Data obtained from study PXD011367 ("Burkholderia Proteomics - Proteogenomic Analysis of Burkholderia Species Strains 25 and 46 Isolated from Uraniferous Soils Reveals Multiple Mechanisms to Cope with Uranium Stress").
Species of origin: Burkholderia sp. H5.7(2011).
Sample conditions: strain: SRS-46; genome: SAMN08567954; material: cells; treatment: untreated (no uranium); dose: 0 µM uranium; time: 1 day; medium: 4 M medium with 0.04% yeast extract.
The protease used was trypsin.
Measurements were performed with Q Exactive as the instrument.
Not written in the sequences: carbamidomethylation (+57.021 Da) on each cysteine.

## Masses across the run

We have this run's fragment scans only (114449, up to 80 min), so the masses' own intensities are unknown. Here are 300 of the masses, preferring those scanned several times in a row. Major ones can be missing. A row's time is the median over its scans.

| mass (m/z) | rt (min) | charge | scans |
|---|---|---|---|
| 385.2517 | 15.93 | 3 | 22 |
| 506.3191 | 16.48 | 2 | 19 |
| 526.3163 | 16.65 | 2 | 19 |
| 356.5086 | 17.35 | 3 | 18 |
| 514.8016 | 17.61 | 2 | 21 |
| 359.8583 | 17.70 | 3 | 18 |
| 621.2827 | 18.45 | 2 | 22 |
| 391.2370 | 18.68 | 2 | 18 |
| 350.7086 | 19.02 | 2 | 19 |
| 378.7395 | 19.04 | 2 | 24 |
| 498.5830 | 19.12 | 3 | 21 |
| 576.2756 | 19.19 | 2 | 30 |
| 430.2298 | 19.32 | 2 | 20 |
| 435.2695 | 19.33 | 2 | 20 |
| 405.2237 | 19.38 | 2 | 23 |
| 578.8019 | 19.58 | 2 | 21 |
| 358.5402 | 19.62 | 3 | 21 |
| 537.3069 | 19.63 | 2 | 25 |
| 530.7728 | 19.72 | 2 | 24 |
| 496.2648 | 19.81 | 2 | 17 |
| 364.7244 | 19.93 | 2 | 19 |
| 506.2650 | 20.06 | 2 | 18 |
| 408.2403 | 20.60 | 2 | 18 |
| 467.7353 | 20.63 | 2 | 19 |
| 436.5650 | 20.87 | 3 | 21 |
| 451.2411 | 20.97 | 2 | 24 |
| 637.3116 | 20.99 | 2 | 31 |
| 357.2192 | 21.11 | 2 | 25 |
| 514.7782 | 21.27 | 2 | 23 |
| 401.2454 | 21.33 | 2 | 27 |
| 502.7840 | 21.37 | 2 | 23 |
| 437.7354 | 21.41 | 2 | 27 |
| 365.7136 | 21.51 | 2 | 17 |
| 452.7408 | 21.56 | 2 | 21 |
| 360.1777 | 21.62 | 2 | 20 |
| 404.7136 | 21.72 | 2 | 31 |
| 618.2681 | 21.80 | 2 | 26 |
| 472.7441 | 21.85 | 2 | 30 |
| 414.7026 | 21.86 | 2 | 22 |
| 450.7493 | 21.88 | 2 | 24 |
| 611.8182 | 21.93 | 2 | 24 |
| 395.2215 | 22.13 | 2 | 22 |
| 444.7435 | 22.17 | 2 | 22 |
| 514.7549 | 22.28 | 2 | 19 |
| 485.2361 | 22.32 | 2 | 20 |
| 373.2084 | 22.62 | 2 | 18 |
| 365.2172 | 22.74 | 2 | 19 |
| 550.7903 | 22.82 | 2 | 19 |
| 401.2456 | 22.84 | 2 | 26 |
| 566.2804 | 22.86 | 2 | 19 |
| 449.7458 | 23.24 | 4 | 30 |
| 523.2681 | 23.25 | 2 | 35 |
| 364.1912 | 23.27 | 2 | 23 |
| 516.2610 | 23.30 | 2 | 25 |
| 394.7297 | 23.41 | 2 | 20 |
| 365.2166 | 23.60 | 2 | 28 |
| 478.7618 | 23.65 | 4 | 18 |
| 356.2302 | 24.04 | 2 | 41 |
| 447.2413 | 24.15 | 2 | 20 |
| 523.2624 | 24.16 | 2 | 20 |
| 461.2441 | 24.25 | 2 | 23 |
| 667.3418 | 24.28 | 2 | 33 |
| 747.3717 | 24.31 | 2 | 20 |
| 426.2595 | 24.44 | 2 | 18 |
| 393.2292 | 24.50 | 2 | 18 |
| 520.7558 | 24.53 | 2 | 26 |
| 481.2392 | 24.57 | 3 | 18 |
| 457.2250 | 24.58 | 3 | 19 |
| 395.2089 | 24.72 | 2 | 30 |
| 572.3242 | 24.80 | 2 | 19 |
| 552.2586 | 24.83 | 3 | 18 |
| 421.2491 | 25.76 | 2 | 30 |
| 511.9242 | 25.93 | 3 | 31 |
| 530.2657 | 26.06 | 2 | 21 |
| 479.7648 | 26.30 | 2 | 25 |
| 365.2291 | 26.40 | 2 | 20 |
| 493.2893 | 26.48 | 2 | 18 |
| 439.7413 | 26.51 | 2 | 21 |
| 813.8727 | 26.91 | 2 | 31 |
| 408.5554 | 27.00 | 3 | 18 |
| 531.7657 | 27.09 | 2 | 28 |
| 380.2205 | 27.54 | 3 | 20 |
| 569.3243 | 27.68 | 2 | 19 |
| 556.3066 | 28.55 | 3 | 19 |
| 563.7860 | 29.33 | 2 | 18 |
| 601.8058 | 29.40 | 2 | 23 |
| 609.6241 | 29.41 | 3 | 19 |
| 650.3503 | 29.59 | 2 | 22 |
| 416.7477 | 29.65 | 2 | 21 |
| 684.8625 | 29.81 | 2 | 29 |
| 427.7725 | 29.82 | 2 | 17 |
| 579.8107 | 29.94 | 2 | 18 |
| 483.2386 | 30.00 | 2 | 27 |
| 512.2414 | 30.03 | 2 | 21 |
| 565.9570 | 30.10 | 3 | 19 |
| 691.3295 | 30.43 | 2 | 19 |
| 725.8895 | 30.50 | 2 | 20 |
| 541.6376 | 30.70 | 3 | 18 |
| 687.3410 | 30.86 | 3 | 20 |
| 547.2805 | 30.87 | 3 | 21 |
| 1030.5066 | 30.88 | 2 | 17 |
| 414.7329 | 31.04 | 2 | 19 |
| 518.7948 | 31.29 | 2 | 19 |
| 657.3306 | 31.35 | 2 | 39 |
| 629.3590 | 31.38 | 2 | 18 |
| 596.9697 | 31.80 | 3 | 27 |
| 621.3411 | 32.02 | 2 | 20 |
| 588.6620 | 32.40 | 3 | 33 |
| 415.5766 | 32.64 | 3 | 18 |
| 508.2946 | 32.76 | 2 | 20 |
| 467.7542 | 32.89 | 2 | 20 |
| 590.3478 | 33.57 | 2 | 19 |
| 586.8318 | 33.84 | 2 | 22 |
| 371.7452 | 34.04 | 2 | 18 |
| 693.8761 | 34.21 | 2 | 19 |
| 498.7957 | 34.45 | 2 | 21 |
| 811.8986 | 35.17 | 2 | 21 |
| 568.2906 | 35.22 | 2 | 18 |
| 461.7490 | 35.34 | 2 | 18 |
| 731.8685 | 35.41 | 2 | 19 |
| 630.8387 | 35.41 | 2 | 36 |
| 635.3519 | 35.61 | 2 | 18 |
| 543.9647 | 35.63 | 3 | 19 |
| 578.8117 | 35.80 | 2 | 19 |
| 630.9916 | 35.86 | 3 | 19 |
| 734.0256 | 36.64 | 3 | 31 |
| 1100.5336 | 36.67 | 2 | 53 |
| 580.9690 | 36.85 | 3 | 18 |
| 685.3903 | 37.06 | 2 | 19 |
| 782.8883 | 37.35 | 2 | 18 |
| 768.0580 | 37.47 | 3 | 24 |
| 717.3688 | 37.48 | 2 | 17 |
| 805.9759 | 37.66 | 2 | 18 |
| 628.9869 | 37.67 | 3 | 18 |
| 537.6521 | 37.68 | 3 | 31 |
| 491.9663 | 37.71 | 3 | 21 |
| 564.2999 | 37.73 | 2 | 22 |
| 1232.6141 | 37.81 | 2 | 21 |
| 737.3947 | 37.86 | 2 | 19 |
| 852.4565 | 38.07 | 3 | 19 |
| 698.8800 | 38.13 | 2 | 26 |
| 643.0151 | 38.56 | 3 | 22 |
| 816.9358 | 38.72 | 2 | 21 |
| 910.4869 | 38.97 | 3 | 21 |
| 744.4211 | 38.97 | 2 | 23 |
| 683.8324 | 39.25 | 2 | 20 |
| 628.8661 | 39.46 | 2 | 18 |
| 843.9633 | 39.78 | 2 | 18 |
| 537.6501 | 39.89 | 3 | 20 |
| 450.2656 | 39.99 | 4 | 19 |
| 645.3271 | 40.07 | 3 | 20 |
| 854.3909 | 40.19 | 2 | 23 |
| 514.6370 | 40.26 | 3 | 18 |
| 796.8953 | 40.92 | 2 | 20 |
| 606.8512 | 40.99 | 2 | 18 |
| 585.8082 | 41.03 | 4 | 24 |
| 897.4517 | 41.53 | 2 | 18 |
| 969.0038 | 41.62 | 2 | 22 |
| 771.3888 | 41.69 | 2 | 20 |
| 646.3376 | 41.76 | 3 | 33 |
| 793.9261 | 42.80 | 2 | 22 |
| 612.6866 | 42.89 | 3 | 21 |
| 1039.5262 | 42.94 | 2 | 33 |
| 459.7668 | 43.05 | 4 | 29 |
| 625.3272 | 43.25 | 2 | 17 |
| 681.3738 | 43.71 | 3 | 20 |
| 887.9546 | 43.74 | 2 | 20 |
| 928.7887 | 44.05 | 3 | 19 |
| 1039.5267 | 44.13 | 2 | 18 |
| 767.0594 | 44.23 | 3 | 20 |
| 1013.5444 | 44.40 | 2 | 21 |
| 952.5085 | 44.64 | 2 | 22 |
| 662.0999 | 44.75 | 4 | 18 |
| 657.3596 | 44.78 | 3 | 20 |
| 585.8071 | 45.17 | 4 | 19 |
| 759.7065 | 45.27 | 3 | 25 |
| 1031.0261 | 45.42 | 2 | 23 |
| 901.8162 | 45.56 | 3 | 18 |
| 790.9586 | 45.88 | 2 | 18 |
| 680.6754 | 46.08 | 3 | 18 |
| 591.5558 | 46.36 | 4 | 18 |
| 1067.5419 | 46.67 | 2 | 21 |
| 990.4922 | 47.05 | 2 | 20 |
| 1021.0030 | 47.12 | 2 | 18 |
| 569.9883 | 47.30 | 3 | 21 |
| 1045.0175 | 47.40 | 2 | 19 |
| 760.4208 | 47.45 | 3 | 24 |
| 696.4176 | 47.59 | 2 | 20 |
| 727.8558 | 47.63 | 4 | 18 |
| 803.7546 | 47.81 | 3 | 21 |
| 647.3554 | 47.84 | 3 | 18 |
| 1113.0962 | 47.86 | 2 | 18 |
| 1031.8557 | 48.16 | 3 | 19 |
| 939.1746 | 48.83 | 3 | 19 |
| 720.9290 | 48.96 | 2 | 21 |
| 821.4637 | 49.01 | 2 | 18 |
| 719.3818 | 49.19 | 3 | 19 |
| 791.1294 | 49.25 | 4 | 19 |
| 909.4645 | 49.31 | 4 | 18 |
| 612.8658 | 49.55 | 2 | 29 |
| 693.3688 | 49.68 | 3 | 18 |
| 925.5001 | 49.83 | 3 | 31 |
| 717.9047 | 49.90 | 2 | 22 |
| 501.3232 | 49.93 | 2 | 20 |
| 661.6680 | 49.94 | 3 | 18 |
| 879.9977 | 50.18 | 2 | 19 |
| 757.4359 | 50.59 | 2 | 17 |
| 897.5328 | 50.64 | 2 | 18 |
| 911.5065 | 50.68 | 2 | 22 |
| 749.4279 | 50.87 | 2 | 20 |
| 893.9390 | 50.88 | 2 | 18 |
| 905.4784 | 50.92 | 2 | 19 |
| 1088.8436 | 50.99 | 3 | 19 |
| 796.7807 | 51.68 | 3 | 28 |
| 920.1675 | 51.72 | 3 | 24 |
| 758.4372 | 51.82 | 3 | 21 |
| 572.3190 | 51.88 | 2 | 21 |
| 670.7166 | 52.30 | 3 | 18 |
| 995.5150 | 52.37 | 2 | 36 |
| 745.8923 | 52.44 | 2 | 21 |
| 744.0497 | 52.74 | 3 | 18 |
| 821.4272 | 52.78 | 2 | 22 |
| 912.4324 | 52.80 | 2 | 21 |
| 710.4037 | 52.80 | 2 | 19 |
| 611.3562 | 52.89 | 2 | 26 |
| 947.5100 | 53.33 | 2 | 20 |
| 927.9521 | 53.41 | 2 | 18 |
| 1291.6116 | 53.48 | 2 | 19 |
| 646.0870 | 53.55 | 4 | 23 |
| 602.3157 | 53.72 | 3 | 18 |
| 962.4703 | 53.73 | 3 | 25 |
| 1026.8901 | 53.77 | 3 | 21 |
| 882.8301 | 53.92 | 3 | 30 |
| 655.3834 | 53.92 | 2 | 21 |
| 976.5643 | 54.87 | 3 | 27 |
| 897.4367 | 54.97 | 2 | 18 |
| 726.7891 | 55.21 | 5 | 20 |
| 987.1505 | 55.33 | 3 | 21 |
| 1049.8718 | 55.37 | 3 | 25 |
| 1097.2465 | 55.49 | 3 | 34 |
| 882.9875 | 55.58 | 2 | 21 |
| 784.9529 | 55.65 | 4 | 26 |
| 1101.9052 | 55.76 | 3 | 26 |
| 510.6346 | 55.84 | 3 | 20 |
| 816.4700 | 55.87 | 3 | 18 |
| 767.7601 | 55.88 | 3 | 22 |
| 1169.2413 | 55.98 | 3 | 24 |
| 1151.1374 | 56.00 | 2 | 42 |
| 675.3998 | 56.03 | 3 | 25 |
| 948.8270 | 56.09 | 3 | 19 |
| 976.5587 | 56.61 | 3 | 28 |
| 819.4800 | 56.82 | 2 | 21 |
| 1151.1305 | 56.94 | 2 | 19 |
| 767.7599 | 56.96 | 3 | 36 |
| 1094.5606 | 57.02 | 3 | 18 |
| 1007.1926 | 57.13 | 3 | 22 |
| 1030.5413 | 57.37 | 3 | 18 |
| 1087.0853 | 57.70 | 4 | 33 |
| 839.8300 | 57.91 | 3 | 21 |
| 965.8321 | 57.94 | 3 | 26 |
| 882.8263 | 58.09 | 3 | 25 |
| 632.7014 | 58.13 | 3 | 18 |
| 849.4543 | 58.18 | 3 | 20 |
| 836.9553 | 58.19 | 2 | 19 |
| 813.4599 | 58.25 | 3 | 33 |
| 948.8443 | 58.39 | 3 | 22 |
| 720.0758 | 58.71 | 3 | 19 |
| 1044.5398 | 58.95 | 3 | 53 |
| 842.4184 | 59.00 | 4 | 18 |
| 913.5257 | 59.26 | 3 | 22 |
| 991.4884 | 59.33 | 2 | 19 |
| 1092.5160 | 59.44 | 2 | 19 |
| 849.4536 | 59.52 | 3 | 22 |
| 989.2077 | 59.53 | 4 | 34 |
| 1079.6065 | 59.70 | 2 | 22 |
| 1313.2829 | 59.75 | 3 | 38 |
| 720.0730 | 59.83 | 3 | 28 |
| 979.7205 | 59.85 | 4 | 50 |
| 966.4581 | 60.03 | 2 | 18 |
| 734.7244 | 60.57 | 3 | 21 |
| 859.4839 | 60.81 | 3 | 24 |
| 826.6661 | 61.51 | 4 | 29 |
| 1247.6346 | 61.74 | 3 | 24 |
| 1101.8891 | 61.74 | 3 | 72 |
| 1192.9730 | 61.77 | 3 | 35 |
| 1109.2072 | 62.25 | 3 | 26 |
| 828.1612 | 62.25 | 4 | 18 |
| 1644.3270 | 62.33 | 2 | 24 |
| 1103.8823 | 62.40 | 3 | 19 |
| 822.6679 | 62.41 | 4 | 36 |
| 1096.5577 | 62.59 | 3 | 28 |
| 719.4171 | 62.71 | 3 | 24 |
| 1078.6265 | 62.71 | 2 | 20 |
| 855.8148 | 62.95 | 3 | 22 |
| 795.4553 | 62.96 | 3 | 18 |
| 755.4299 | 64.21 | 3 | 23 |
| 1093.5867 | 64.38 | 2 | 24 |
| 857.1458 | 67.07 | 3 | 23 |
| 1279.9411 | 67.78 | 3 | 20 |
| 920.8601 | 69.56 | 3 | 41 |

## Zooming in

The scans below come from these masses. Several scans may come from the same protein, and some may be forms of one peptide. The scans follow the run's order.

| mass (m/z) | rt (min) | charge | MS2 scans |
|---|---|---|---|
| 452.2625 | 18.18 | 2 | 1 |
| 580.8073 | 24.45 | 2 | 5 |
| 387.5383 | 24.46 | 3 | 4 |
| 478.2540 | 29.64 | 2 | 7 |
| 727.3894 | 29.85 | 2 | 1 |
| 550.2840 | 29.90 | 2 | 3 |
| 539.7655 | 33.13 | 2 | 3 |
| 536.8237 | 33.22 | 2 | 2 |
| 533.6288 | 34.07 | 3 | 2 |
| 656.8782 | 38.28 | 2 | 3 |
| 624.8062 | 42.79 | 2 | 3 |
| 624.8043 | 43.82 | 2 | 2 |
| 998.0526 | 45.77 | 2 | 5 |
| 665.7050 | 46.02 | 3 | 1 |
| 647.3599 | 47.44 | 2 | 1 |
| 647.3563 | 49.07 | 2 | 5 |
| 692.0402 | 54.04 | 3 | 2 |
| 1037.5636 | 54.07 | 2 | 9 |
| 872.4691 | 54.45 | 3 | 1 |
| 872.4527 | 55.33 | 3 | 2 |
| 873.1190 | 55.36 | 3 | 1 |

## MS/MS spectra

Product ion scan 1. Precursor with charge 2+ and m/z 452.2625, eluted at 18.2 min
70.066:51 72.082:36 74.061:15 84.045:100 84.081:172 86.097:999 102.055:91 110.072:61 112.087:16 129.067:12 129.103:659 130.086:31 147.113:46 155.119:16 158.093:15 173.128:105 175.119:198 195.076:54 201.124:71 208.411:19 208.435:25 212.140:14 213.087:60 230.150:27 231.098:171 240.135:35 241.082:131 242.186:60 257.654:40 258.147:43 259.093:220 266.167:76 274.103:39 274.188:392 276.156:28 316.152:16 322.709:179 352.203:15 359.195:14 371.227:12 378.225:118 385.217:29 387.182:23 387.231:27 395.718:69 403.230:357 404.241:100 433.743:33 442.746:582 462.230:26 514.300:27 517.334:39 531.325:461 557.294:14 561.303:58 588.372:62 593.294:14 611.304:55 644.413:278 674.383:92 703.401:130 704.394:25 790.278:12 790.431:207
Interpreted peaks:
y1 +K: 147.11
y2 +E: 276.16
y4 +IK: 517.33
y5 +A: 588.37
y6 +D: 703.40
y6++: 352.20
y7 +S: 790.43
y7++: 395.72
b2 +LS: 201.12
b3 +D: 316.15
y1-H2O: 129.10
y1-NH3: 130.09
y2-H2O: 258.15
a2: 173.13
internal-SDA: 274.10
internal-IKE: 371.23
immonium E-H2O: 84.05
immonium K-NH3: 84.08
immonium L/I: 86.10
immonium E: 102.06
Interpretation: LSDAIKEK 99%
From: Tryptophan halogenase (BGV66_20475, A0ABD6Q082, Burkholderia ubonensis)

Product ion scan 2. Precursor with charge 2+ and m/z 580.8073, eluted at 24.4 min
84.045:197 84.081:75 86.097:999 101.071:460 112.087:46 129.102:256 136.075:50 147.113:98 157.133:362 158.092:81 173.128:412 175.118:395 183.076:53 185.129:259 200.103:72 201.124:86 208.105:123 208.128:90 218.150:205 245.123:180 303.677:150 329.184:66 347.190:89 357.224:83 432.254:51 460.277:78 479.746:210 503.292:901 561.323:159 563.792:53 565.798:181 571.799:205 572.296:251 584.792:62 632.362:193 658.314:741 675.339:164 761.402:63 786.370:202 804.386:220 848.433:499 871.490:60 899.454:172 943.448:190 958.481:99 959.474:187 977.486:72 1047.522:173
Interpreted peaks:
y1 +R: 175.12
y4 +GLS: 432.25
y5 +A: 503.29
y7 +GD: 675.34
y8 +E: 804.39
b2 +SL: 201.12
b3 +R: 357.22
b6 +EGD: 658.31
b8 +AG: 786.37
b9 +L: 899.45
y1-NH3: 158.09
y2-NH3: 245.12
y9-NH3: 943.45
a2: 173.13
precursor-H2O++: 571.80
precursor-NH3++: 572.30
immonium E-H2O: 84.05
immonium L/I: 86.10
immonium R-NH3: 112.09
Interpretation: SLREGDAGLSR 99%
From: Tryptophan halogenase (BGV66_20475, A0ABD6Q082, Burkholderia ubonensis)

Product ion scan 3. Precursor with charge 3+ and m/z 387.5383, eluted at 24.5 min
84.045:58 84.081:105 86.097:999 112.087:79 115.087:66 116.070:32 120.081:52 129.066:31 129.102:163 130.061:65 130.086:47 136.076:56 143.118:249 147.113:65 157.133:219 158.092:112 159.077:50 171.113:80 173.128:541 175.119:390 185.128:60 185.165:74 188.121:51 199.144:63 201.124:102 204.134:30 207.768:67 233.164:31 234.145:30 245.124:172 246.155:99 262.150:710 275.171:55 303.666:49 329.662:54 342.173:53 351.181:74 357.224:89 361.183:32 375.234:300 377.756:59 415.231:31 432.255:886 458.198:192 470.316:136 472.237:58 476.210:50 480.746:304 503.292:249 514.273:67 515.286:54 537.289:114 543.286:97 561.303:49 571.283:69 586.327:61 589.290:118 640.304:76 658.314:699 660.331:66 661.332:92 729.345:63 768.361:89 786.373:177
The same neutral mass as scan 2, in a different charge state and at about the same time. Recurring here: scan 2's b2, b3, b6, b8, y1, y4 and y5.
Interpreted peaks:
y1 +R: 175.12
y2 +S: 262.15
y3 +L: 375.23
y3++: 188.12
y4 +G: 432.26
y5 +A: 503.29
y9++: 480.75
y10++ +L: 537.29
b2 +SL: 201.12
b3 +R: 357.22
b5 +EG: 543.29
b6 +D: 658.31
b6++: 329.66
b7 +A: 729.35
b8 +G: 786.37
y1-NH3: 158.09
y2-NH3: 245.12
y4-NH3: 415.23
y9-NH3++: 472.24
b6-H2O: 640.30
b8-H2O: 768.36
a2: 173.13
internal-AG: 129.07
internal-GL-CO: 143.12
internal-GL: 171.11
internal-REGD: 458.20
immonium E-H2O: 84.05
immonium L/I: 86.10
immonium R-NH3: 112.09
Interpretation: SLREGDAGLSR 99%
From: Tryptophan halogenase (BGV66_20475, A0ABD6Q082, Burkholderia ubonensis)

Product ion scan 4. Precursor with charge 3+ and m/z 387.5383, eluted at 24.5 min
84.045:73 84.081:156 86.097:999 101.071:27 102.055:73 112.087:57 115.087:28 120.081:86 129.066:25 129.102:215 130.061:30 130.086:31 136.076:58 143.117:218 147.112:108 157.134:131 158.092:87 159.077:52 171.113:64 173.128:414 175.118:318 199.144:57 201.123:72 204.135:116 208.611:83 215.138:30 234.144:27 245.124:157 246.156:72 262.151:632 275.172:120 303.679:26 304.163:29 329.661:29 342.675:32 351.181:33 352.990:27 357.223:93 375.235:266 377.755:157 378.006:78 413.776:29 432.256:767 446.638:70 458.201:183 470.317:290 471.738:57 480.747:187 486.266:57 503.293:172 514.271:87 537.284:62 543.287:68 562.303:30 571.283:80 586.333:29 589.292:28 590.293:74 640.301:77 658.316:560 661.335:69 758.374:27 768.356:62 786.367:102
Same precursor as scan 3 and at about the same time. The peaks in common include that scan's b8, y1, y2, y3, y4, y5, y9++ and y10++.
Interpreted peaks:
y1 +R: 175.12
y2 +S: 262.15
y3 +L: 375.24
y4 +G: 432.26
y5 +A: 503.29
y9++: 480.75
y10++ +L: 537.28
b2 +SL: 201.12
b3 +R: 357.22
b4 +E: 486.27
b5 +G: 543.29
b6 +D: 658.32
b6++: 329.66
b8 +AG: 786.37
y1-NH3: 158.09
y2-NH3: 245.12
y9-H2O++: 471.74
b6-H2O: 640.30
b8-H2O: 768.36
a2: 173.13
a8: 758.37
internal-AG-CO: 101.07
internal-AG: 129.07
internal-GL-CO: 143.12
internal-GL: 171.11
internal-REGD: 458.20
immonium E-H2O: 84.05
immonium L/I: 86.10
immonium E: 102.06
immonium R-NH3: 112.09
Interpretation: SLREGDAGLSR 99%
From: Tryptophan halogenase (BGV66_20475, A0ABD6Q082, Burkholderia ubonensis)

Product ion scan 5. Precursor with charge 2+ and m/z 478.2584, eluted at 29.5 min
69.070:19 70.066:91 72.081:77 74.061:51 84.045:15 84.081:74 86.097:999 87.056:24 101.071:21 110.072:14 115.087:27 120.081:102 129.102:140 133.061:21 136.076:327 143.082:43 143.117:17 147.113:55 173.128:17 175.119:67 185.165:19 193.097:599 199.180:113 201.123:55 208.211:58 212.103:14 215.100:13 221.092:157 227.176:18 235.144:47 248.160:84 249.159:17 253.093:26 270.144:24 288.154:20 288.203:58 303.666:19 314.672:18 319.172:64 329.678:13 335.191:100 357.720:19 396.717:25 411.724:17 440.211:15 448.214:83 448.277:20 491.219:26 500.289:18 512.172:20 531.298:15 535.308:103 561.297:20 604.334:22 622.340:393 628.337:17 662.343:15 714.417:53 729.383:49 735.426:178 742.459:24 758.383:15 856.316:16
Interpreted peaks:
y1 +K: 147.11
y2 +T: 248.16
y3 +S: 335.19
y4 +L: 448.28
y5 +S: 535.31
y6 +S: 622.34
y7 +I: 735.43
b2 +GY: 221.09
y1-H2O: 129.10
y6-H2O: 604.33
a2: 193.10
internal-IS-CO: 173.13
internal-IS: 201.12
internal-ISS-H2O: 270.14
internal-ISS: 288.15
immonium T: 74.06
immonium K-NH3: 84.08
immonium L/I: 86.10
immonium Y: 136.08
Interpretation: GYISSLSTK 99%
From: Tryptophan halogenase (BGV66_20475, A0ABD6Q082, Burkholderia ubonensis)

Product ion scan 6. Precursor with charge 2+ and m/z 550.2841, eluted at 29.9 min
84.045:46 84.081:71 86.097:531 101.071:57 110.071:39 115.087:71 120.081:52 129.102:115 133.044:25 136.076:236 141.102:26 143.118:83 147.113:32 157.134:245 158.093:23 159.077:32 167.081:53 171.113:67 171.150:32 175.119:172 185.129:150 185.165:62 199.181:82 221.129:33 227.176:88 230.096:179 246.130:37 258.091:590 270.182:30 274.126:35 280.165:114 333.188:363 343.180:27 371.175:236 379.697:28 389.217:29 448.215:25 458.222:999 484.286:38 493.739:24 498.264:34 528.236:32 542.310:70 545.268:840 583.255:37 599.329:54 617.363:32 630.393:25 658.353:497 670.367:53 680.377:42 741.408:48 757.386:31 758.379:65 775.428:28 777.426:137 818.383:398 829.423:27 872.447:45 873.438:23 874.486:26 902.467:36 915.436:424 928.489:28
Interpreted peaks:
y1 +R: 175.12
y3 +GT: 333.19
y4 +D: 448.22
y5 +P: 545.27
y6 +L: 658.35
y7 +C: 818.38
y8 +P: 915.44
y8++: 458.22
y9++ +A: 493.74
b2 +LA: 185.13
y1-NH3: 158.09
a2: 157.13
internal-GT: 159.08
internal-PC-CO: 230.10
internal-PC: 258.09
internal-PCL: 371.18
internal-PCLPD: 583.26
immonium L/I: 86.10
immonium C(cam): 133.04
Interpretation: LAPCLPDGTR 99%
From: Tryptophan halogenase (BGV66_20475, A0ABD6Q082, Burkholderia ubonensis)

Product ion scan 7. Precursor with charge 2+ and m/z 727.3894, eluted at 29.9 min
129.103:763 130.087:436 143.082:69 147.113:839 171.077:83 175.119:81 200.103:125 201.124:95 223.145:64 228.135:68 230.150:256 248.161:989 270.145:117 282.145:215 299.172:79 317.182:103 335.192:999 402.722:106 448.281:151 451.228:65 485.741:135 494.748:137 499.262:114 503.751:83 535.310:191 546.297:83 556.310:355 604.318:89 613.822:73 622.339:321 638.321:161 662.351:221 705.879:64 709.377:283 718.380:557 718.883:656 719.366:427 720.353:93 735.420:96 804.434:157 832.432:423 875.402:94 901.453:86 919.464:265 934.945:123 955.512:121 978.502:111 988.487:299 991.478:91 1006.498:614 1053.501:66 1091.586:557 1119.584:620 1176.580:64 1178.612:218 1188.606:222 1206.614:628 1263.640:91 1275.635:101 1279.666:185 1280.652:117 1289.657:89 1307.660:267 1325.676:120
Relative to scan 5, this peptide measures about 498.26 Da heavier. Recurring here: that scan's y1, y2, y3, y4, y5, y6 and y7.
Interpreted peaks:
y1 +K: 147.11
y2 +T: 248.16
y3 +S: 335.19
y4 +L: 448.28
y5 +S: 535.31
y6 +S: 622.34
y7 +I: 735.42
y9 +GY: 955.51
y10++ +R: 556.31
y11++ +D: 613.82
b2 +LN: 228.14
b4 +DR: 499.26
b7 +GYI: 832.43
b8 +S: 919.46
b9 +S: 1006.50
b9++: 503.75
b10 +L: 1119.58
b11 +S: 1206.61
b12 +T: 1307.66
y1-H2O: 129.10
y1-NH3: 130.09
y2-H2O: 230.15
y3-H2O: 317.18
b8-H2O: 901.45
b8-H2O++: 451.23
b9-H2O: 988.49
b9-H2O++: 494.75
b11-H2O: 1188.61
b12-H2O: 1289.66
a7: 804.43
a9: 978.50
a10: 1091.59
a11: 1178.61
a12: 1279.67
precursor-H2O++: 718.38
internal-IS: 201.12
precursor-H2O++ 13C: 718.88
Interpretation: LNDRGYISSLSTK 99%
From: Tryptophan halogenase (BGV66_20475, A0ABD6Q082, Burkholderia ubonensis)

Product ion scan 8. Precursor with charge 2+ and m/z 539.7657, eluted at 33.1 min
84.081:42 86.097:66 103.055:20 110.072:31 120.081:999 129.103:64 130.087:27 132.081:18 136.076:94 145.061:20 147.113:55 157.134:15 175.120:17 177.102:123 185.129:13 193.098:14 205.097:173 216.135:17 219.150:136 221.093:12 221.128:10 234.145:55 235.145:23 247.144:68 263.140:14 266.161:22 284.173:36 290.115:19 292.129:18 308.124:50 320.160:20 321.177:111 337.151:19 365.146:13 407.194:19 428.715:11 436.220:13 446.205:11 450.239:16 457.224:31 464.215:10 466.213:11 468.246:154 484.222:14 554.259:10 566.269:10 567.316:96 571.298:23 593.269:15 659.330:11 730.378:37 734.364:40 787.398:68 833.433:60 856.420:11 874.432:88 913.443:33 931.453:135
Interpreted peaks:
y1 +K: 147.11
y2 +S: 234.15
y3 +S: 321.18
y4 +F: 468.25
y5 +V: 567.32
y6 +Y: 730.38
y7 +G: 787.40
y8 +S: 874.43
y9 +G: 931.45
b2 +FG: 205.10
b3 +S: 292.13
y1-H2O: 129.10
y1-NH3: 130.09
y2-H2O: 216.14
y4-H2O: 450.24
y8-H2O: 856.42
y8-H2O++: 428.72
y9-H2O: 913.44
y9-H2O++: 457.22
b6-H2O: 593.27
a2: 177.10
internal-GS: 145.06
internal-GY-CO: 193.10
internal-VF-CO: 219.15
internal-GY: 221.09
internal-YV-CO: 235.15
internal-VF: 247.14
internal-YV: 263.14
internal-SGY-H2O: 290.12
internal-SGY: 308.12
internal-GYV: 320.16
internal-GSGY: 365.15
internal-SGYV: 407.19
immonium K-NH3: 84.08
immonium F: 120.08
immonium Y: 136.08
Interpretation: FGSGYVFSSK 99%
From: Tryptophan halogenase (BGV66_20475, A0ABD6Q082, Burkholderia ubonensis)

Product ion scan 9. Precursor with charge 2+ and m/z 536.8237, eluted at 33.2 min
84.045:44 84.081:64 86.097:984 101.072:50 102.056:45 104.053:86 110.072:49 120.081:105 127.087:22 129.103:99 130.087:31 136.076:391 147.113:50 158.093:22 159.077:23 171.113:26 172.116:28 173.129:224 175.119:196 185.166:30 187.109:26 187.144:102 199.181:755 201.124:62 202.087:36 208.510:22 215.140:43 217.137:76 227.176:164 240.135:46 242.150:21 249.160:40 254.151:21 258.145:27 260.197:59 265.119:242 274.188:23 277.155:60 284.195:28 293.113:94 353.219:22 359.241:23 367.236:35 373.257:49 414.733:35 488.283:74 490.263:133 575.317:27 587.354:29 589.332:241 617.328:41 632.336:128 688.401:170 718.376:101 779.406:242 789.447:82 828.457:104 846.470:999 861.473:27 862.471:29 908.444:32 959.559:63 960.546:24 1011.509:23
Interpreted peaks:
y1 +R: 175.12
y4 +SVE: 490.26
y5 +V: 589.33
y6 +V: 688.40
y7 +T: 789.45
y8 +G: 846.47
y9 +I: 959.56
b2 +LI: 227.18
b3 +G: 284.20
y1-NH3: 158.09
y8-H2O: 828.46
y8-H2O++: 414.73
b4-H2O: 367.24
a2: 199.18
internal-GT: 159.08
internal-IG: 171.11
internal-TV-CO: 173.13
internal-VS: 187.11
internal-TV: 201.12
internal-GTV-H2O: 240.14
internal-GTV: 258.15
immonium E-H2O: 84.05
immonium L/I: 86.10
immonium E: 102.06
Interpretation: LIGTVVSVER 99%
From: DUF1326 domain-containing protein (DF015_21385, A0AB74D8Y8, Burkholderia ubonensis)

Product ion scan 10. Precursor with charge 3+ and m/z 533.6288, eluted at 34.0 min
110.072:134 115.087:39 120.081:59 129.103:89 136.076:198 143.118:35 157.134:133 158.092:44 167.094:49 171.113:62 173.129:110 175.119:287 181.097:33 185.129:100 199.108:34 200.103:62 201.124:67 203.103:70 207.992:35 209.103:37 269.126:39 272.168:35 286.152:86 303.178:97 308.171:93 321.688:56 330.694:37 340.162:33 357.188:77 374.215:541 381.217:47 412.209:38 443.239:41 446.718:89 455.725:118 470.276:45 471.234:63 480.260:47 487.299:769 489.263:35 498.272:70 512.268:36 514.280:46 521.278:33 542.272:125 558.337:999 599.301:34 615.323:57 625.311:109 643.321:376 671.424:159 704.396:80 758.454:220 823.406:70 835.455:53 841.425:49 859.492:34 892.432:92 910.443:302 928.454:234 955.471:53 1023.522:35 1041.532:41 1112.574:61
Interpreted peaks:
y1 +R: 175.12
y2 +Q: 303.18
y3 +A: 374.22
y4 +L: 487.30
y5 +A: 558.34
y6 +L: 671.42
y7 +S: 758.45
b4: 471.23
b5 +A: 542.27
b6 +T: 643.32
b8 +PT: 841.43
b9 +S: 928.45
b10 +L: 1041.53
b10++: 521.28
b11 +A: 1112.57
y1-NH3: 158.09
y2-NH3: 286.15
y3-NH3: 357.19
y4-NH3: 470.28
b6-H2O: 625.31
b8-H2O: 823.41
b8-H2O++: 412.21
b9-H2O: 910.44
b9-H2O++: 455.73
b10-H2O: 1023.52
b10-H2O++: 512.27
a4: 443.24
a5: 514.28
a6: 615.32
internal-GL-CO: 143.12
internal-LA-CO: 157.13
internal-GL: 171.11
internal-SL-CO: 173.13
internal-TP-H2O: 181.10
internal-LA: 185.13
internal-TP: 199.11
internal-AQ: 200.10
internal-SL: 201.12
internal-HA: 209.10
internal-GLH: 308.17
immonium H: 110.07
immonium Y: 136.08
Interpretation: YGLHATPTSLALAQR 99%
From: Cystathionine beta-lyase (C5615_35510, A0A2S8I2H9, Burkholderia cepacia)

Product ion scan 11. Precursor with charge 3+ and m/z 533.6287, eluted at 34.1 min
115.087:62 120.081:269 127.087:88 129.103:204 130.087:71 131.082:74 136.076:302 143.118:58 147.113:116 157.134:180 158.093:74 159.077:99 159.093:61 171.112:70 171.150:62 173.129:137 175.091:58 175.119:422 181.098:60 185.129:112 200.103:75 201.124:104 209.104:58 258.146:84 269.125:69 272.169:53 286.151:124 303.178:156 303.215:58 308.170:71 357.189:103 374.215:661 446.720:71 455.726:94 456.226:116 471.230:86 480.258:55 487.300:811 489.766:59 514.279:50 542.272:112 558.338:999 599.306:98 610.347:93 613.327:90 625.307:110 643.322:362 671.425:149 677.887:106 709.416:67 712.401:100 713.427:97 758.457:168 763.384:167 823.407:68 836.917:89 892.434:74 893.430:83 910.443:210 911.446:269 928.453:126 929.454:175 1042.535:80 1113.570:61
The same precursor as scan 10 and at about the same time. Recurring here: scan 10's b9, y1, y2, y3, y4, y5, y6 and y7.
Interpreted peaks:
y1 +R: 175.12
y2 +Q: 303.18
y3 +A: 374.22
y4 +L: 487.30
y5 +A: 558.34
y6 +L: 671.43
y7 +S: 758.46
b5: 542.27
b6 +T: 643.32
b9 +PTS: 928.45
b12++ +LAL: 613.33
y1-NH3: 158.09
y2-NH3: 286.15
y3-NH3: 357.19
b6-H2O: 625.31
b8-H2O: 823.41
b9-H2O: 910.44
b9-H2O++: 455.73
a5: 514.28
internal-GL-CO: 143.12
internal-LA-CO: 157.13
internal-GL: 171.11
internal-SL-CO: 173.13
internal-LA: 185.13
internal-AQ: 200.10
internal-SL: 201.12
internal-HA: 209.10
internal-GLH: 308.17
immonium Y: 136.08
Interpretation: YGLHATPTSLALAQR 99%
From: Cystathionine beta-lyase (C5615_35510, A0A2S8I2H9, Burkholderia cepacia)

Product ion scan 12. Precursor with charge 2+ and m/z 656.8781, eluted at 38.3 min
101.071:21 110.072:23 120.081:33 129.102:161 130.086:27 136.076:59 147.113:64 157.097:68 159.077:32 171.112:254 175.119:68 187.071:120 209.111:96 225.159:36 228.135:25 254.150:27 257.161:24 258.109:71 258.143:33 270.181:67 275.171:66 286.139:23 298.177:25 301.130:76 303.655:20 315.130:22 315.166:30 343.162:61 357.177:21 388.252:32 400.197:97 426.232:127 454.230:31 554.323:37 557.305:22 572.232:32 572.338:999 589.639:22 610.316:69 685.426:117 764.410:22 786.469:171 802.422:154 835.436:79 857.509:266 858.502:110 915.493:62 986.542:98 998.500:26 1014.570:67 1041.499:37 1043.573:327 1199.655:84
Interpreted peaks:
y1 +K: 147.11
y2 +Q: 275.17
y3 +L: 388.25
y5 +PS: 572.34
y6 +I: 685.43
y7 +T: 786.47
y8 +A: 857.51
y9 +E: 986.54
y10 +G: 1043.57
y12 +GV: 1199.66
b2 +IG: 171.11
b3 +V: 270.18
y1-H2O: 129.10
y1-NH3: 130.09
y2-H2O: 257.16
y2-NH3: 258.14
y5-H2O: 554.32
b7-H2O: 610.32
internal-GV: 157.10
internal-GE-CO: 159.08
internal-GE: 187.07
internal-GEA: 258.11
internal-VGE: 286.14
internal-IPS: 298.18
internal-GVGE: 343.16
internal-VGEA: 357.18
internal-PSLQ: 426.23
immonium Q: 101.07
Interpretation: IGVGEATIPSLQK 99%
From: Tryptophan halogenase (BGV66_20475, A0ABD6Q082, Burkholderia ubonensis)

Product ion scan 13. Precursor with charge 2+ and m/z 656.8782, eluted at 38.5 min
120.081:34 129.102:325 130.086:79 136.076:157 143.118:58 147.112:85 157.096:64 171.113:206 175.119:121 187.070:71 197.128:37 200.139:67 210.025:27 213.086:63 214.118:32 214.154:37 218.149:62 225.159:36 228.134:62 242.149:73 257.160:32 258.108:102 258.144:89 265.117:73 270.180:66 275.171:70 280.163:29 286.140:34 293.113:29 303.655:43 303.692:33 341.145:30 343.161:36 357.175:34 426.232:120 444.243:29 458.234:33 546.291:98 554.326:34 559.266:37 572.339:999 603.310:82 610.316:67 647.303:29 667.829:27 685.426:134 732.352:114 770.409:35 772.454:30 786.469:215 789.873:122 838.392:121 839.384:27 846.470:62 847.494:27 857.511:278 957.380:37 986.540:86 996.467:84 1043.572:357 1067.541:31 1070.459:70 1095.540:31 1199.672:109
The same precursor as scan 12 and at about the same time. Recurring here: scan 12's y2, y5, y6, y7, y8, y9, y10 and y12.
Interpreted peaks:
y1 +K: 147.11
y2 +Q: 275.17
y5 +PSL: 572.34
y6 +I: 685.43
y7 +T: 786.47
y8 +A: 857.51
y9 +E: 986.54
y10 +G: 1043.57
y12 +GV: 1199.67
b2 +IG: 171.11
b3 +V: 270.18
y1-H2O: 129.10
y1-NH3: 130.09
y2-H2O: 257.16
y2-NH3: 258.14
y5-H2O: 554.33
b7-H2O: 610.32
a2: 143.12
internal-GV: 157.10
internal-GE: 187.07
internal-GVG: 214.12
internal-LQ-CO: 214.15
internal-LQ: 242.15
internal-GEA: 258.11
internal-VGE: 286.14
internal-GVGE: 343.16
internal-VGEA: 357.18
internal-PSLQ: 426.23
Interpretation: IGVGEATIPSLQK 99%
From: Tryptophan halogenase (BGV66_20475, A0ABD6Q082, Burkholderia ubonensis)

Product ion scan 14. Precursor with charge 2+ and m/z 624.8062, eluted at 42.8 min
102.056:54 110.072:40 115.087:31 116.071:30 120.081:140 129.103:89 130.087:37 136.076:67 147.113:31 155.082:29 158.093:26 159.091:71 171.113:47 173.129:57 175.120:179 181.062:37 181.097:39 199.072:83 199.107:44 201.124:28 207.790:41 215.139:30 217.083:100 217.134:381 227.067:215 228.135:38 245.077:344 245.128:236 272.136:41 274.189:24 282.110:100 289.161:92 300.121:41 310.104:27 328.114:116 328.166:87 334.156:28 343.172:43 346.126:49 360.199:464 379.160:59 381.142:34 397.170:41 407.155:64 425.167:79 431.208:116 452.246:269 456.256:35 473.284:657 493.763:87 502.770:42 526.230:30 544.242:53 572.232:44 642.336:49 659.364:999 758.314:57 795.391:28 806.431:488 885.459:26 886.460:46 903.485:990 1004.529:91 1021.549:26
Interpreted peaks:
y1 +R: 175.12
y2 +N: 289.16
y3 +A: 360.20
y4 +L: 473.28
y5 +W: 659.36
y6 +F: 806.43
y7 +P: 903.49
y7++: 452.25
y8 +T: 1004.53
y8++: 502.77
b2 +ED: 245.08
b3 +T: 346.13
y1-NH3: 158.09
y2-NH3: 272.14
y3-NH3: 343.17
y4-NH3: 456.26
y5-NH3: 642.34
y7-NH3: 886.46
y8-H2O++: 493.76
b2-H2O: 227.07
b3-H2O: 328.11
b4-H2O: 425.17
b5-H2O: 572.23
b6-H2O: 758.31
a1: 102.06
a2: 217.08
internal-TP-CO: 171.11
internal-TP-H2O: 181.10
internal-TP: 199.11
internal-PF-CO: 217.13
internal-PF: 245.13
internal-FW: 334.16
internal-PFW: 431.21
immonium F: 120.08
immonium W: 159.09
Interpretation: EDTPFWLANR 99%
From: a variant or close relative of Tryptophan halogenase (BGV66_20475, A0ABD6Q082, Burkholderia ubonensis)

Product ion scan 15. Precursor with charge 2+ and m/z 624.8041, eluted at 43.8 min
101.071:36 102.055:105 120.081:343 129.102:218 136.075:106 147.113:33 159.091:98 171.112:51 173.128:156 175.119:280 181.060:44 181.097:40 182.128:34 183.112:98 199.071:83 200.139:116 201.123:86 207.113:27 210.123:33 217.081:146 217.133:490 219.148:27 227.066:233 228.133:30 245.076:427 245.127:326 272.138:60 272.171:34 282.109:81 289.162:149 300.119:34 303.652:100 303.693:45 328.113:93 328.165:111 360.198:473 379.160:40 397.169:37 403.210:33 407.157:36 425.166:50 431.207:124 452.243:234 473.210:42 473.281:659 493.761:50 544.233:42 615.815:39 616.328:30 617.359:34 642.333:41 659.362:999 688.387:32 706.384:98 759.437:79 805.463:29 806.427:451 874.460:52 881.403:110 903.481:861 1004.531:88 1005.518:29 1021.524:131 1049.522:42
The same precursor as scan 14. The peaks in common include that scan's y2, y3, y4, y5, y6, y7, y7++ and y8.
Interpreted peaks:
y1 +R: 175.12
y2 +N: 289.16
y3 +A: 360.20
y4 +L: 473.28
y5 +W: 659.36
y6 +F: 806.43
y7 +P: 903.48
y7++: 452.24
y8 +T: 1004.53
b2 +ED: 245.08
y2-NH3: 272.14
y5-NH3: 642.33
y8-H2O++: 493.76
b2-H2O: 227.07
b3-H2O: 328.11
b4-H2O: 425.17
a1: 102.06
a2: 217.08
internal-PF-CO: 217.13
internal-PF: 245.13
internal-PFW: 431.21
immonium F: 120.08
immonium W: 159.09
Interpretation: EDTPFWLANR 99%
From: a variant or close relative of Tryptophan halogenase (BGV66_20475, A0ABD6Q082, Burkholderia ubonensis)

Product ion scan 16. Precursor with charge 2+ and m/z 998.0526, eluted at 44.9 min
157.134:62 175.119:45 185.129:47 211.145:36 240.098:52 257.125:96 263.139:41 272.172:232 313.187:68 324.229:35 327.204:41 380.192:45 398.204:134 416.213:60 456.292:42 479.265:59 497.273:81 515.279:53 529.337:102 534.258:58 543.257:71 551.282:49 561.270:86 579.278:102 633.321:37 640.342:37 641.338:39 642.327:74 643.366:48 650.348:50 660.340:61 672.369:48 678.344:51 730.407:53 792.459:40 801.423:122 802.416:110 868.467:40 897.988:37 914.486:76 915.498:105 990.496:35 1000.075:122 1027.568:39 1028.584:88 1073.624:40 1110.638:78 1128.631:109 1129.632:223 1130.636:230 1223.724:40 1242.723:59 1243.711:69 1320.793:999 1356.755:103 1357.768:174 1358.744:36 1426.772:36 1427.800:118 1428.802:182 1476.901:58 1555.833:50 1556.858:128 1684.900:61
Interpreted peaks:
y1 +R: 175.12
y2 +P: 272.17
y4 +AI: 456.29
y6 +SE: 672.37
y7 +E: 801.42
y8 +I: 914.49
y9 +L: 1027.57
y10 +T: 1128.63
y13 +ANI: 1426.77
b2 +AL: 185.13
b3 +Q: 313.19
b6 +QQA: 640.34
a2: 157.13
Interpretation: ALQQQANITLIESEAIPR 99%
From: a variant or close relative of Tryptophan halogenase (BGV66_20475, A0ABD6Q082, Burkholderia ubonensis)

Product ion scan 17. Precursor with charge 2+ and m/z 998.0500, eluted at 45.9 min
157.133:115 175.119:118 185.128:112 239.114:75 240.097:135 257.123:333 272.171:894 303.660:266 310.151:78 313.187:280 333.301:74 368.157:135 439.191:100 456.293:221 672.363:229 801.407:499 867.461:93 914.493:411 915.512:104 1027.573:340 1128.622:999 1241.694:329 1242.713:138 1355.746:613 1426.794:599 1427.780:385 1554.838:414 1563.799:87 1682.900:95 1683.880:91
Same precursor as scan 16. Recurring here: that scan's y2, y4, y6, y7, y8, y9, y10 and y13.
Interpreted peaks:
y1 +R: 175.12
y2 +P: 272.17
y4 +AI: 456.29
y6 +SE: 672.36
y7 +E: 801.41
y8 +I: 914.49
y9 +L: 1027.57
y10 +T: 1128.62
y11 +I: 1241.69
y12 +N: 1355.75
y13 +A: 1426.79
y14 +Q: 1554.84
y15 +Q: 1682.90
b2 +AL: 185.13
b3 +Q: 313.19
b8: 867.46
a2: 157.13
internal-QQ: 257.12
Interpretation: ALQQQANITLIESEAIPR 99%
From: a variant or close relative of Tryptophan halogenase (BGV66_20475, A0ABD6Q082, Burkholderia ubonensis)

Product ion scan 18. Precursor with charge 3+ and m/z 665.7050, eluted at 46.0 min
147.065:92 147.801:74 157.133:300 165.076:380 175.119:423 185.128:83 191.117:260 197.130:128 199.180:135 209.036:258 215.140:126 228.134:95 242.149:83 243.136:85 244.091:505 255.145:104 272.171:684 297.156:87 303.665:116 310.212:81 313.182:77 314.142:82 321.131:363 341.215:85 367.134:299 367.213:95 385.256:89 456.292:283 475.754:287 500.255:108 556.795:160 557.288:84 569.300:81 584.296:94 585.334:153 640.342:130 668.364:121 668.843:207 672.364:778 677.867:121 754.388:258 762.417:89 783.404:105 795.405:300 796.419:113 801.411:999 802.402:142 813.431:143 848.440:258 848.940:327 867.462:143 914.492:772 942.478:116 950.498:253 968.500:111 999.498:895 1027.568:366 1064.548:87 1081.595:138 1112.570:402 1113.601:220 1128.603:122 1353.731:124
The same neutral mass as scan 16, in a different charge state. Recurring here: that scan's b6, y1, y2, y4, y6, y7, y8 and y9.
Interpreted peaks:
y1 +R: 175.12
y2 +P: 272.17
y3 +I: 385.26
y4 +A: 456.29
y5 +E: 585.33
y6 +S: 672.36
y7 +E: 801.41
y8 +I: 914.49
y9 +L: 1027.57
b2 +AL: 185.13
b3 +Q: 313.18
b5 +QQ: 569.30
b6 +A: 640.34
b7 +N: 754.39
b8 +I: 867.46
b9 +T: 968.50
b10 +L: 1081.60
y2-NH3: 255.15
y7-H2O: 783.40
b9-H2O: 950.50
a2: 157.13
internal-IT-H2O: 197.13
internal-IT: 215.14
internal-NI: 228.13
internal-LQ: 242.15
internal-IE: 243.14
Interpretation: ALQQQANITLIESEAIPR 99%
From: a variant or close relative of Tryptophan halogenase (BGV66_20475, A0ABD6Q082, Burkholderia ubonensis)

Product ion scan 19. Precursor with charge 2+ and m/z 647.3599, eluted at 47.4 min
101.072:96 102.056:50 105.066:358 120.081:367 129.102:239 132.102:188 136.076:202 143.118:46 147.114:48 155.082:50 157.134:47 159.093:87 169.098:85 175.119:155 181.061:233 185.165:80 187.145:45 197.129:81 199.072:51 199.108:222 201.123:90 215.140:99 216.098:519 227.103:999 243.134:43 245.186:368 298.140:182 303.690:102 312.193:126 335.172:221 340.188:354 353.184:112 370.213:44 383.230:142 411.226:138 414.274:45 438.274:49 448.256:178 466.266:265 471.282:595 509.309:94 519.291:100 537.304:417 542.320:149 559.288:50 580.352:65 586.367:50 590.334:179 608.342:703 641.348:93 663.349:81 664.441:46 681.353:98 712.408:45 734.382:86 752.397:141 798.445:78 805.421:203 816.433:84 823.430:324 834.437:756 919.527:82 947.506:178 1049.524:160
Interpreted peaks:
y1 +L: 132.10
y2 +I: 245.19
y4 +PE: 471.28
y5 +A: 542.32
b2 +SQ: 216.10
b7: 681.35
b8 +A: 752.40
b9 +A: 823.43
b11 +PE: 1049.52
b2-NH3: 199.07
b7-H2O: 663.35
b8-H2O: 734.38
b9-H2O: 805.42
internal-APE: 298.14
internal-PTL: 312.19
internal-PEI: 340.19
internal-PGPT: 353.18
internal-PTLA: 383.23
internal-APEI: 411.23
internal-PGPTL: 466.27
internal-PGPTLA: 537.30
immonium Q: 101.07
immonium E: 102.06
Interpretation: SQPGPTLAAPEIL 99%
From: Tryptophan halogenase (BGV66_20475, A0ABD6Q082, Burkholderia ubonensis)

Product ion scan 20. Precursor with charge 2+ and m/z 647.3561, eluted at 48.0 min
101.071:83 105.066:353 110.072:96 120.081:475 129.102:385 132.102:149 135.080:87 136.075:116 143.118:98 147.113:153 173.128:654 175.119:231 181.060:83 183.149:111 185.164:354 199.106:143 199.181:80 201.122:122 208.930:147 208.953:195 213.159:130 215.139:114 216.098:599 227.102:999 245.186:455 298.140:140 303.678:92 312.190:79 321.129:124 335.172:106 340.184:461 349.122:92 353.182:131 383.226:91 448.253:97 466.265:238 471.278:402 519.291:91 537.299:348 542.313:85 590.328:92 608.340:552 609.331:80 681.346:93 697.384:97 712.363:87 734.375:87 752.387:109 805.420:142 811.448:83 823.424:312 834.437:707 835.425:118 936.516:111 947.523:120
The same precursor as scan 19. The peaks in common include that scan's b2, b7, b8, b9, y1, y2, y4 and y5.
Interpreted peaks:
y1 +L: 132.10
y2 +I: 245.19
y4 +PE: 471.28
y5 +A: 542.31
b2 +SQ: 216.10
b7: 681.35
b8 +A: 752.39
b9 +A: 823.42
b8-H2O: 734.38
b9-H2O: 805.42
internal-PTL: 312.19
internal-PEI: 340.18
internal-PGPT: 353.18
internal-PTLA: 383.23
internal-PGPTL: 466.27
internal-PGPTLA: 537.30
immonium Q: 101.07
Interpretation: SQPGPTLAAPEIL 99%
From: Tryptophan halogenase (BGV66_20475, A0ABD6Q082, Burkholderia ubonensis)

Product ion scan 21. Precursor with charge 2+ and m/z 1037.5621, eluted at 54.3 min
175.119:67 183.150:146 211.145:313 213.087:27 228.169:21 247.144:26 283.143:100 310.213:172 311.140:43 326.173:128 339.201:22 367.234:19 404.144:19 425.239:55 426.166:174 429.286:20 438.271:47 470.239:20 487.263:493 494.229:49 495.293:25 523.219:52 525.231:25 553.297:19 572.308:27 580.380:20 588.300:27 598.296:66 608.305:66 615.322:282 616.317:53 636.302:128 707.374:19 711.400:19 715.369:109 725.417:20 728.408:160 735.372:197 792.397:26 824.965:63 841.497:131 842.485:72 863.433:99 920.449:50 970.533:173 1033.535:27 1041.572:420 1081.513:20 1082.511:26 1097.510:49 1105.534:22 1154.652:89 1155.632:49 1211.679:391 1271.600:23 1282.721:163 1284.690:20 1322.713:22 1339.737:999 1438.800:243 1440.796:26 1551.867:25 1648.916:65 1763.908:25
Interpreted peaks:
y1 +R: 175.12
y4 +PNT: 487.26
y5 +Q: 615.32
y6 +I: 728.41
y7 +L: 841.50
y8 +E: 970.53
y9 +A: 1041.57
y10 +I: 1154.65
y11 +G: 1211.68
y12 +A: 1282.72
y13 +G: 1339.74
y14 +V: 1438.80
y15 +L: 1551.87
y16++ +P: 824.97
b2 +FY: 311.14
b3 +D: 426.17
b4 +P: 523.22
b5 +L: 636.30
b6 +V: 735.37
b7 +G: 792.40
b8 +A: 863.43
b9 +G: 920.45
b10 +I: 1033.54
y4-NH3: 470.24
y5-NH3: 598.30
y13-NH3: 1322.71
y14-NH3++: 711.40
a2: 283.14
a5: 608.31
a6: 707.37
internal-PL-CO: 183.15
internal-PL: 211.15
internal-DP: 213.09
internal-PLV: 310.21
internal-DPL: 326.17
internal-IQP: 339.20
internal-PLVG: 367.23
internal-DPLV: 425.24
internal-PLVGA: 438.27
internal-PLVGAG: 495.29
Interpretation: FYDPLVGAGIAELIQPNTR 99%
From: Cystathionine beta-lyase (C5615_35510, A0A2S8I2H9, Burkholderia cepacia)

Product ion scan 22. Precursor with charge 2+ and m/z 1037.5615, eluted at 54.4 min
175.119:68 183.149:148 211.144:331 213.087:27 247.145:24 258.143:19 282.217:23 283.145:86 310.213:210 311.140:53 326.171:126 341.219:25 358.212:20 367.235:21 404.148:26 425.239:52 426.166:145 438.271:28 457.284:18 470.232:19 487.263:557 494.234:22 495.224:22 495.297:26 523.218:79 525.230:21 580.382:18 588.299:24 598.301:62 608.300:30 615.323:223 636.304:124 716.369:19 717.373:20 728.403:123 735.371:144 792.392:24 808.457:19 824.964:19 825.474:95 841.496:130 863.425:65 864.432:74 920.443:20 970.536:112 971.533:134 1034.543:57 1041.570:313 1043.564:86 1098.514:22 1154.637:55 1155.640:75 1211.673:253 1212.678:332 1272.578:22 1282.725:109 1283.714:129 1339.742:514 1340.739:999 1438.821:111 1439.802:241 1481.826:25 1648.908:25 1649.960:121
Same precursor as scan 21 and at about the same time. Recurring here: that scan's y8, y9, y10, y11, y12, y13, y14 and y16++.
Interpreted peaks:
y1 +R: 175.12
y4 +PNT: 487.26
y5 +Q: 615.32
y6 +I: 728.40
y7 +L: 841.50
y8 +E: 970.54
y9 +A: 1041.57
y10 +I: 1154.64
y11 +G: 1211.67
y12 +A: 1282.73
y13 +G: 1339.74
y14 +V: 1438.82
y16 +PL: 1648.91
y16++: 824.96
b2 +FY: 311.14
b3 +D: 426.17
b4 +P: 523.22
b5 +L: 636.30
b6 +V: 735.37
b7 +G: 792.39
b8 +A: 863.43
b9 +G: 920.44
y4-NH3: 470.23
y5-NH3: 598.30
b6-H2O: 717.37
a2: 283.15
a4: 495.22
internal-PL-CO: 183.15
internal-PL: 211.14
internal-DP: 213.09
internal-PLV: 310.21
internal-DPL: 326.17
internal-LVGA: 341.22
internal-PLVG: 367.24
internal-DPLV: 425.24
internal-PLVGA: 438.27
y8 13C: 971.53
y10 13C: 1155.64
y11 13C: 1212.68
Interpretation: FYDPLVGAGIAELIQPNTR 99%
From: Cystathionine beta-lyase (C5615_35510, A0A2S8I2H9, Burkholderia cepacia)

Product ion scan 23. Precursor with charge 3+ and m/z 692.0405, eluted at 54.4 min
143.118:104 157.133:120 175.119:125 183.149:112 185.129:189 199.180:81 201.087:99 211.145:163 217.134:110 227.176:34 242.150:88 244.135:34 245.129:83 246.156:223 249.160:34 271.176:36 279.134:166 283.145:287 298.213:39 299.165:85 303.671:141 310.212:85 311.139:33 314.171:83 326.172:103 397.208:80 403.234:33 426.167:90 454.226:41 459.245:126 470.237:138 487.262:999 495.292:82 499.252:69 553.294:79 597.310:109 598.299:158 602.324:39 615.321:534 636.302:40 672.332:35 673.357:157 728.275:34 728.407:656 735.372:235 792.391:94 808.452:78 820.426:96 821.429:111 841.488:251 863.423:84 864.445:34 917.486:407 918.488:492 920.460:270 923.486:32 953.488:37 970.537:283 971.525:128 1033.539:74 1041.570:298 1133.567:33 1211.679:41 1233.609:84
Same neutral mass as scan 22, at another charge and at about the same time. The peaks in common include that scan's y1, y4, y5, y6, y7, y8, y9 and y11.
Interpreted peaks:
y1 +R: 175.12
y4 +PNT: 487.26
y4++: 244.14
y5 +Q: 615.32
y6 +I: 728.41
y7 +L: 841.49
y8 +E: 970.54
y9 +A: 1041.57
y11 +GI: 1211.68
b2 +FY: 311.14
b3 +D: 426.17
b5 +PL: 636.30
b6 +V: 735.37
b7 +G: 792.39
b8 +A: 863.42
b9 +G: 920.46
b10 +I: 1033.54
b12 +AE: 1233.61
y4-NH3: 470.24
y5-H2O: 597.31
y5-NH3: 598.30
a2: 283.15
internal-IA-CO: 157.13
internal-PL-CO: 183.15
internal-IA: 185.13
internal-LI-CO: 199.18
internal-AE: 201.09
internal-PL: 211.15
internal-LI: 227.18
internal-IQ: 242.15
internal-PLV: 310.21
internal-IAE: 314.17
internal-DPL: 326.17
internal-PLVGAG: 495.29
Interpretation: FYDPLVGAGIAELIQPNTR 99%
From: Cystathionine beta-lyase (C5615_35510, A0A2S8I2H9, Burkholderia cepacia)

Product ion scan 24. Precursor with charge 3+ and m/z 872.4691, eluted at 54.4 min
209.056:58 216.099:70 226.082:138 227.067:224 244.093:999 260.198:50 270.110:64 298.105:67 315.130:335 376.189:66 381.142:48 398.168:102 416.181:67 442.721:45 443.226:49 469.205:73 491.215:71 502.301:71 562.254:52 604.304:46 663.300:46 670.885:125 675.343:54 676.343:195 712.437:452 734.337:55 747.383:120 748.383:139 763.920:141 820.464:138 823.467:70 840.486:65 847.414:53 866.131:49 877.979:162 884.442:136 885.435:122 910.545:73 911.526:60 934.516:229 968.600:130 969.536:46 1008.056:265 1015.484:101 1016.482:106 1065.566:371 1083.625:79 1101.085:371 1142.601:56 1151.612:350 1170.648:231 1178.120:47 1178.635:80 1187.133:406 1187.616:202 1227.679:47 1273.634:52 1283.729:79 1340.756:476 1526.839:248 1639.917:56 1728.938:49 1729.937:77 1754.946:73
Interpreted peaks:
y2 +IK: 260.20
y4 +NQ: 502.30
y6 +PL: 712.44
y7 +Q: 840.49
y8 +K: 968.60
y9 +D: 1083.63
y10 +S: 1170.65
y11 +L: 1283.73
y12 +G: 1340.76
y12++: 670.89
y13 +W: 1526.84
y13++: 763.92
y14 +L: 1639.92
y14++: 820.46
b2 +DQ: 244.09
b3 +A: 315.13
b4 +T: 416.18
y7-NH3: 823.47
y20-NH3++: 1142.60
y21-NH3++: 1178.12
b2-H2O: 226.08
b2-NH3: 227.07
b3-NH3: 298.11
b4-H2O: 398.17
b5-H2O: 469.21
a2: 216.10
internal-DFL: 376.19
Interpretation: DQATADFLNLWGLSDKQPLNQIK 90%
From: a variant or close relative of Tryptophan halogenase (BGV66_20475, A0ABD6Q082, Burkholderia ubonensis)

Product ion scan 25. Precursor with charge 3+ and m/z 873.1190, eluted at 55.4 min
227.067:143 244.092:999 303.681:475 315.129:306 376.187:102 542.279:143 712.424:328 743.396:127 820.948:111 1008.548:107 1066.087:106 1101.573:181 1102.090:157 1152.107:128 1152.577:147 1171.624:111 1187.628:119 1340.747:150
Interpreted peaks:
y6: 712.42
y10: 1171.62
y14++: 820.95
y17++ +FLD: 1008.55
y19++ +AD: 1101.57
y20++ +T: 1152.11
y21++ +A: 1187.63
b2 +DQ: 244.09
b3 +A: 315.13
b2-NH3: 227.07
internal-DFL: 376.19
Interpretation: DQATADFLDLWGLSDKQ(deam)PLNQIK 55% or DQATADFLDLWGLSDKQPLN(deam)QIK 10% or DQATADFLDLWGLSDKQPLNQIK as its M+1 isotope 10% or something else 25%
From: a variant or close relative of Tryptophan halogenase (BGV66_20475, A0ABD6Q082, Burkholderia ubonensis), if the peptide is right

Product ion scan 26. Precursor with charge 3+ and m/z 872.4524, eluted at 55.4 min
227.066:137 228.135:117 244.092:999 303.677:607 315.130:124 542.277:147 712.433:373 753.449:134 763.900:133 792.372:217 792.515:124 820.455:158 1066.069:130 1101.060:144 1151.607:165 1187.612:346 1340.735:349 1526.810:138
The same precursor as scan 24. Recurring here: scan 24's b2, b3, y6, y12, y13 and y14++.
Interpreted peaks:
y6: 712.43
y12: 1340.74
y13 +W: 1526.81
y13++: 763.90
y14++ +L: 820.46
b2 +DQ: 244.09
b3 +A: 315.13
b2-NH3: 227.07
internal-LN: 228.14
Interpretation: DQATADFLNLWGLSDKQPLNQIK 90%
From: a variant or close relative of Tryptophan halogenase (BGV66_20475, A0ABD6Q082, Burkholderia ubonensis)

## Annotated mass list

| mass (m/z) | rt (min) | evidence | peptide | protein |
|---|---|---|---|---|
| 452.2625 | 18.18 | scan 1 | LSDAIKEK | Tryptophan halogenase (A0ABD6Q082) |
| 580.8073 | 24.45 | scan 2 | SLREGDAGLSR | Tryptophan halogenase (A0ABD6Q082) |
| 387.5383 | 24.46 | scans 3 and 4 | SLREGDAGLSR | Tryptophan halogenase (A0ABD6Q082) |
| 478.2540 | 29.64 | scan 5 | GYISSLSTK | Tryptophan halogenase (A0ABD6Q082) |
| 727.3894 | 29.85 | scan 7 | LNDRGYISSLSTK | Tryptophan halogenase (A0ABD6Q082) |
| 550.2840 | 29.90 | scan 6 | LAPCLPDGTR | Tryptophan halogenase (A0ABD6Q082) |
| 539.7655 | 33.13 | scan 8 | FGSGYVFSSK | Tryptophan halogenase (A0ABD6Q082) |
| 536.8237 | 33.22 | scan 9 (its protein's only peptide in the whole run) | LIGTVVSVER | DUF1326 domain-containing protein (A0AB74D8Y8) (rests on one peptide) |
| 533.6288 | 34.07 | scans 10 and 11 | YGLHATPTSLALAQR | Cystathionine beta-lyase (A0A2S8I2H9) |
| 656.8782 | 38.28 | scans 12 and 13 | IGVGEATIPSLQK | Tryptophan halogenase (A0ABD6Q082) |
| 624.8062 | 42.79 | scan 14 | EDTPFWLANR | a variant or close relative of Tryptophan halogenase (A0ABD6Q082) |
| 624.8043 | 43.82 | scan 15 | EDTPFWLANR | a variant or close relative of Tryptophan halogenase (A0ABD6Q082) |
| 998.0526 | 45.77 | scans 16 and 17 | ALQQQANITLIESEAIPR | a variant or close relative of Tryptophan halogenase (A0ABD6Q082) |
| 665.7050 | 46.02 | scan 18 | ALQQQANITLIESEAIPR | a variant or close relative of Tryptophan halogenase (A0ABD6Q082) |
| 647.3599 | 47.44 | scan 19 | SQPGPTLAAPEIL | Tryptophan halogenase (A0ABD6Q082) |
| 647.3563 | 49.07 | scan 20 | SQPGPTLAAPEIL | Tryptophan halogenase (A0ABD6Q082) |
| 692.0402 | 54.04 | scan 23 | FYDPLVGAGIAELIQPNTR | Cystathionine beta-lyase (A0A2S8I2H9) |
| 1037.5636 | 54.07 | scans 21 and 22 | FYDPLVGAGIAELIQPNTR | Cystathionine beta-lyase (A0A2S8I2H9) |
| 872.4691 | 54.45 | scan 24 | DQATADFLNLWGLSDKQPLNQIK | a variant or close relative of Tryptophan halogenase (A0ABD6Q082) |
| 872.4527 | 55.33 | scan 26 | DQATADFLNLWGLSDKQPLNQIK | a variant or close relative of Tryptophan halogenase (A0ABD6Q082) |
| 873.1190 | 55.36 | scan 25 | DQATADFLDLWGLSDKQ(deam)PLNQIK (uncertain) | a variant or close relative of Tryptophan halogenase (A0ABD6Q082), if the peptide is right |

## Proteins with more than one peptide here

- Scans 1, 2, 3, 4, 5, 6, 7, 8, 12, 13, 14, 15, 16, 17, 18, 19, 20, 24 and 26: 11 peptides of Tryptophan halogenase (BGV66_20475, A0ABD6Q082, Burkholderia ubonensis) or of its close relatives. Scan 25 may belong here too.
- Scans 10, 11, 21, 22 and 23: 2 peptides of Cystathionine beta-lyase (C5615_35510, A0A2S8I2H9, Burkholderia cepacia). These scans cover residues 59-73 and 134-152 of its 393 residues.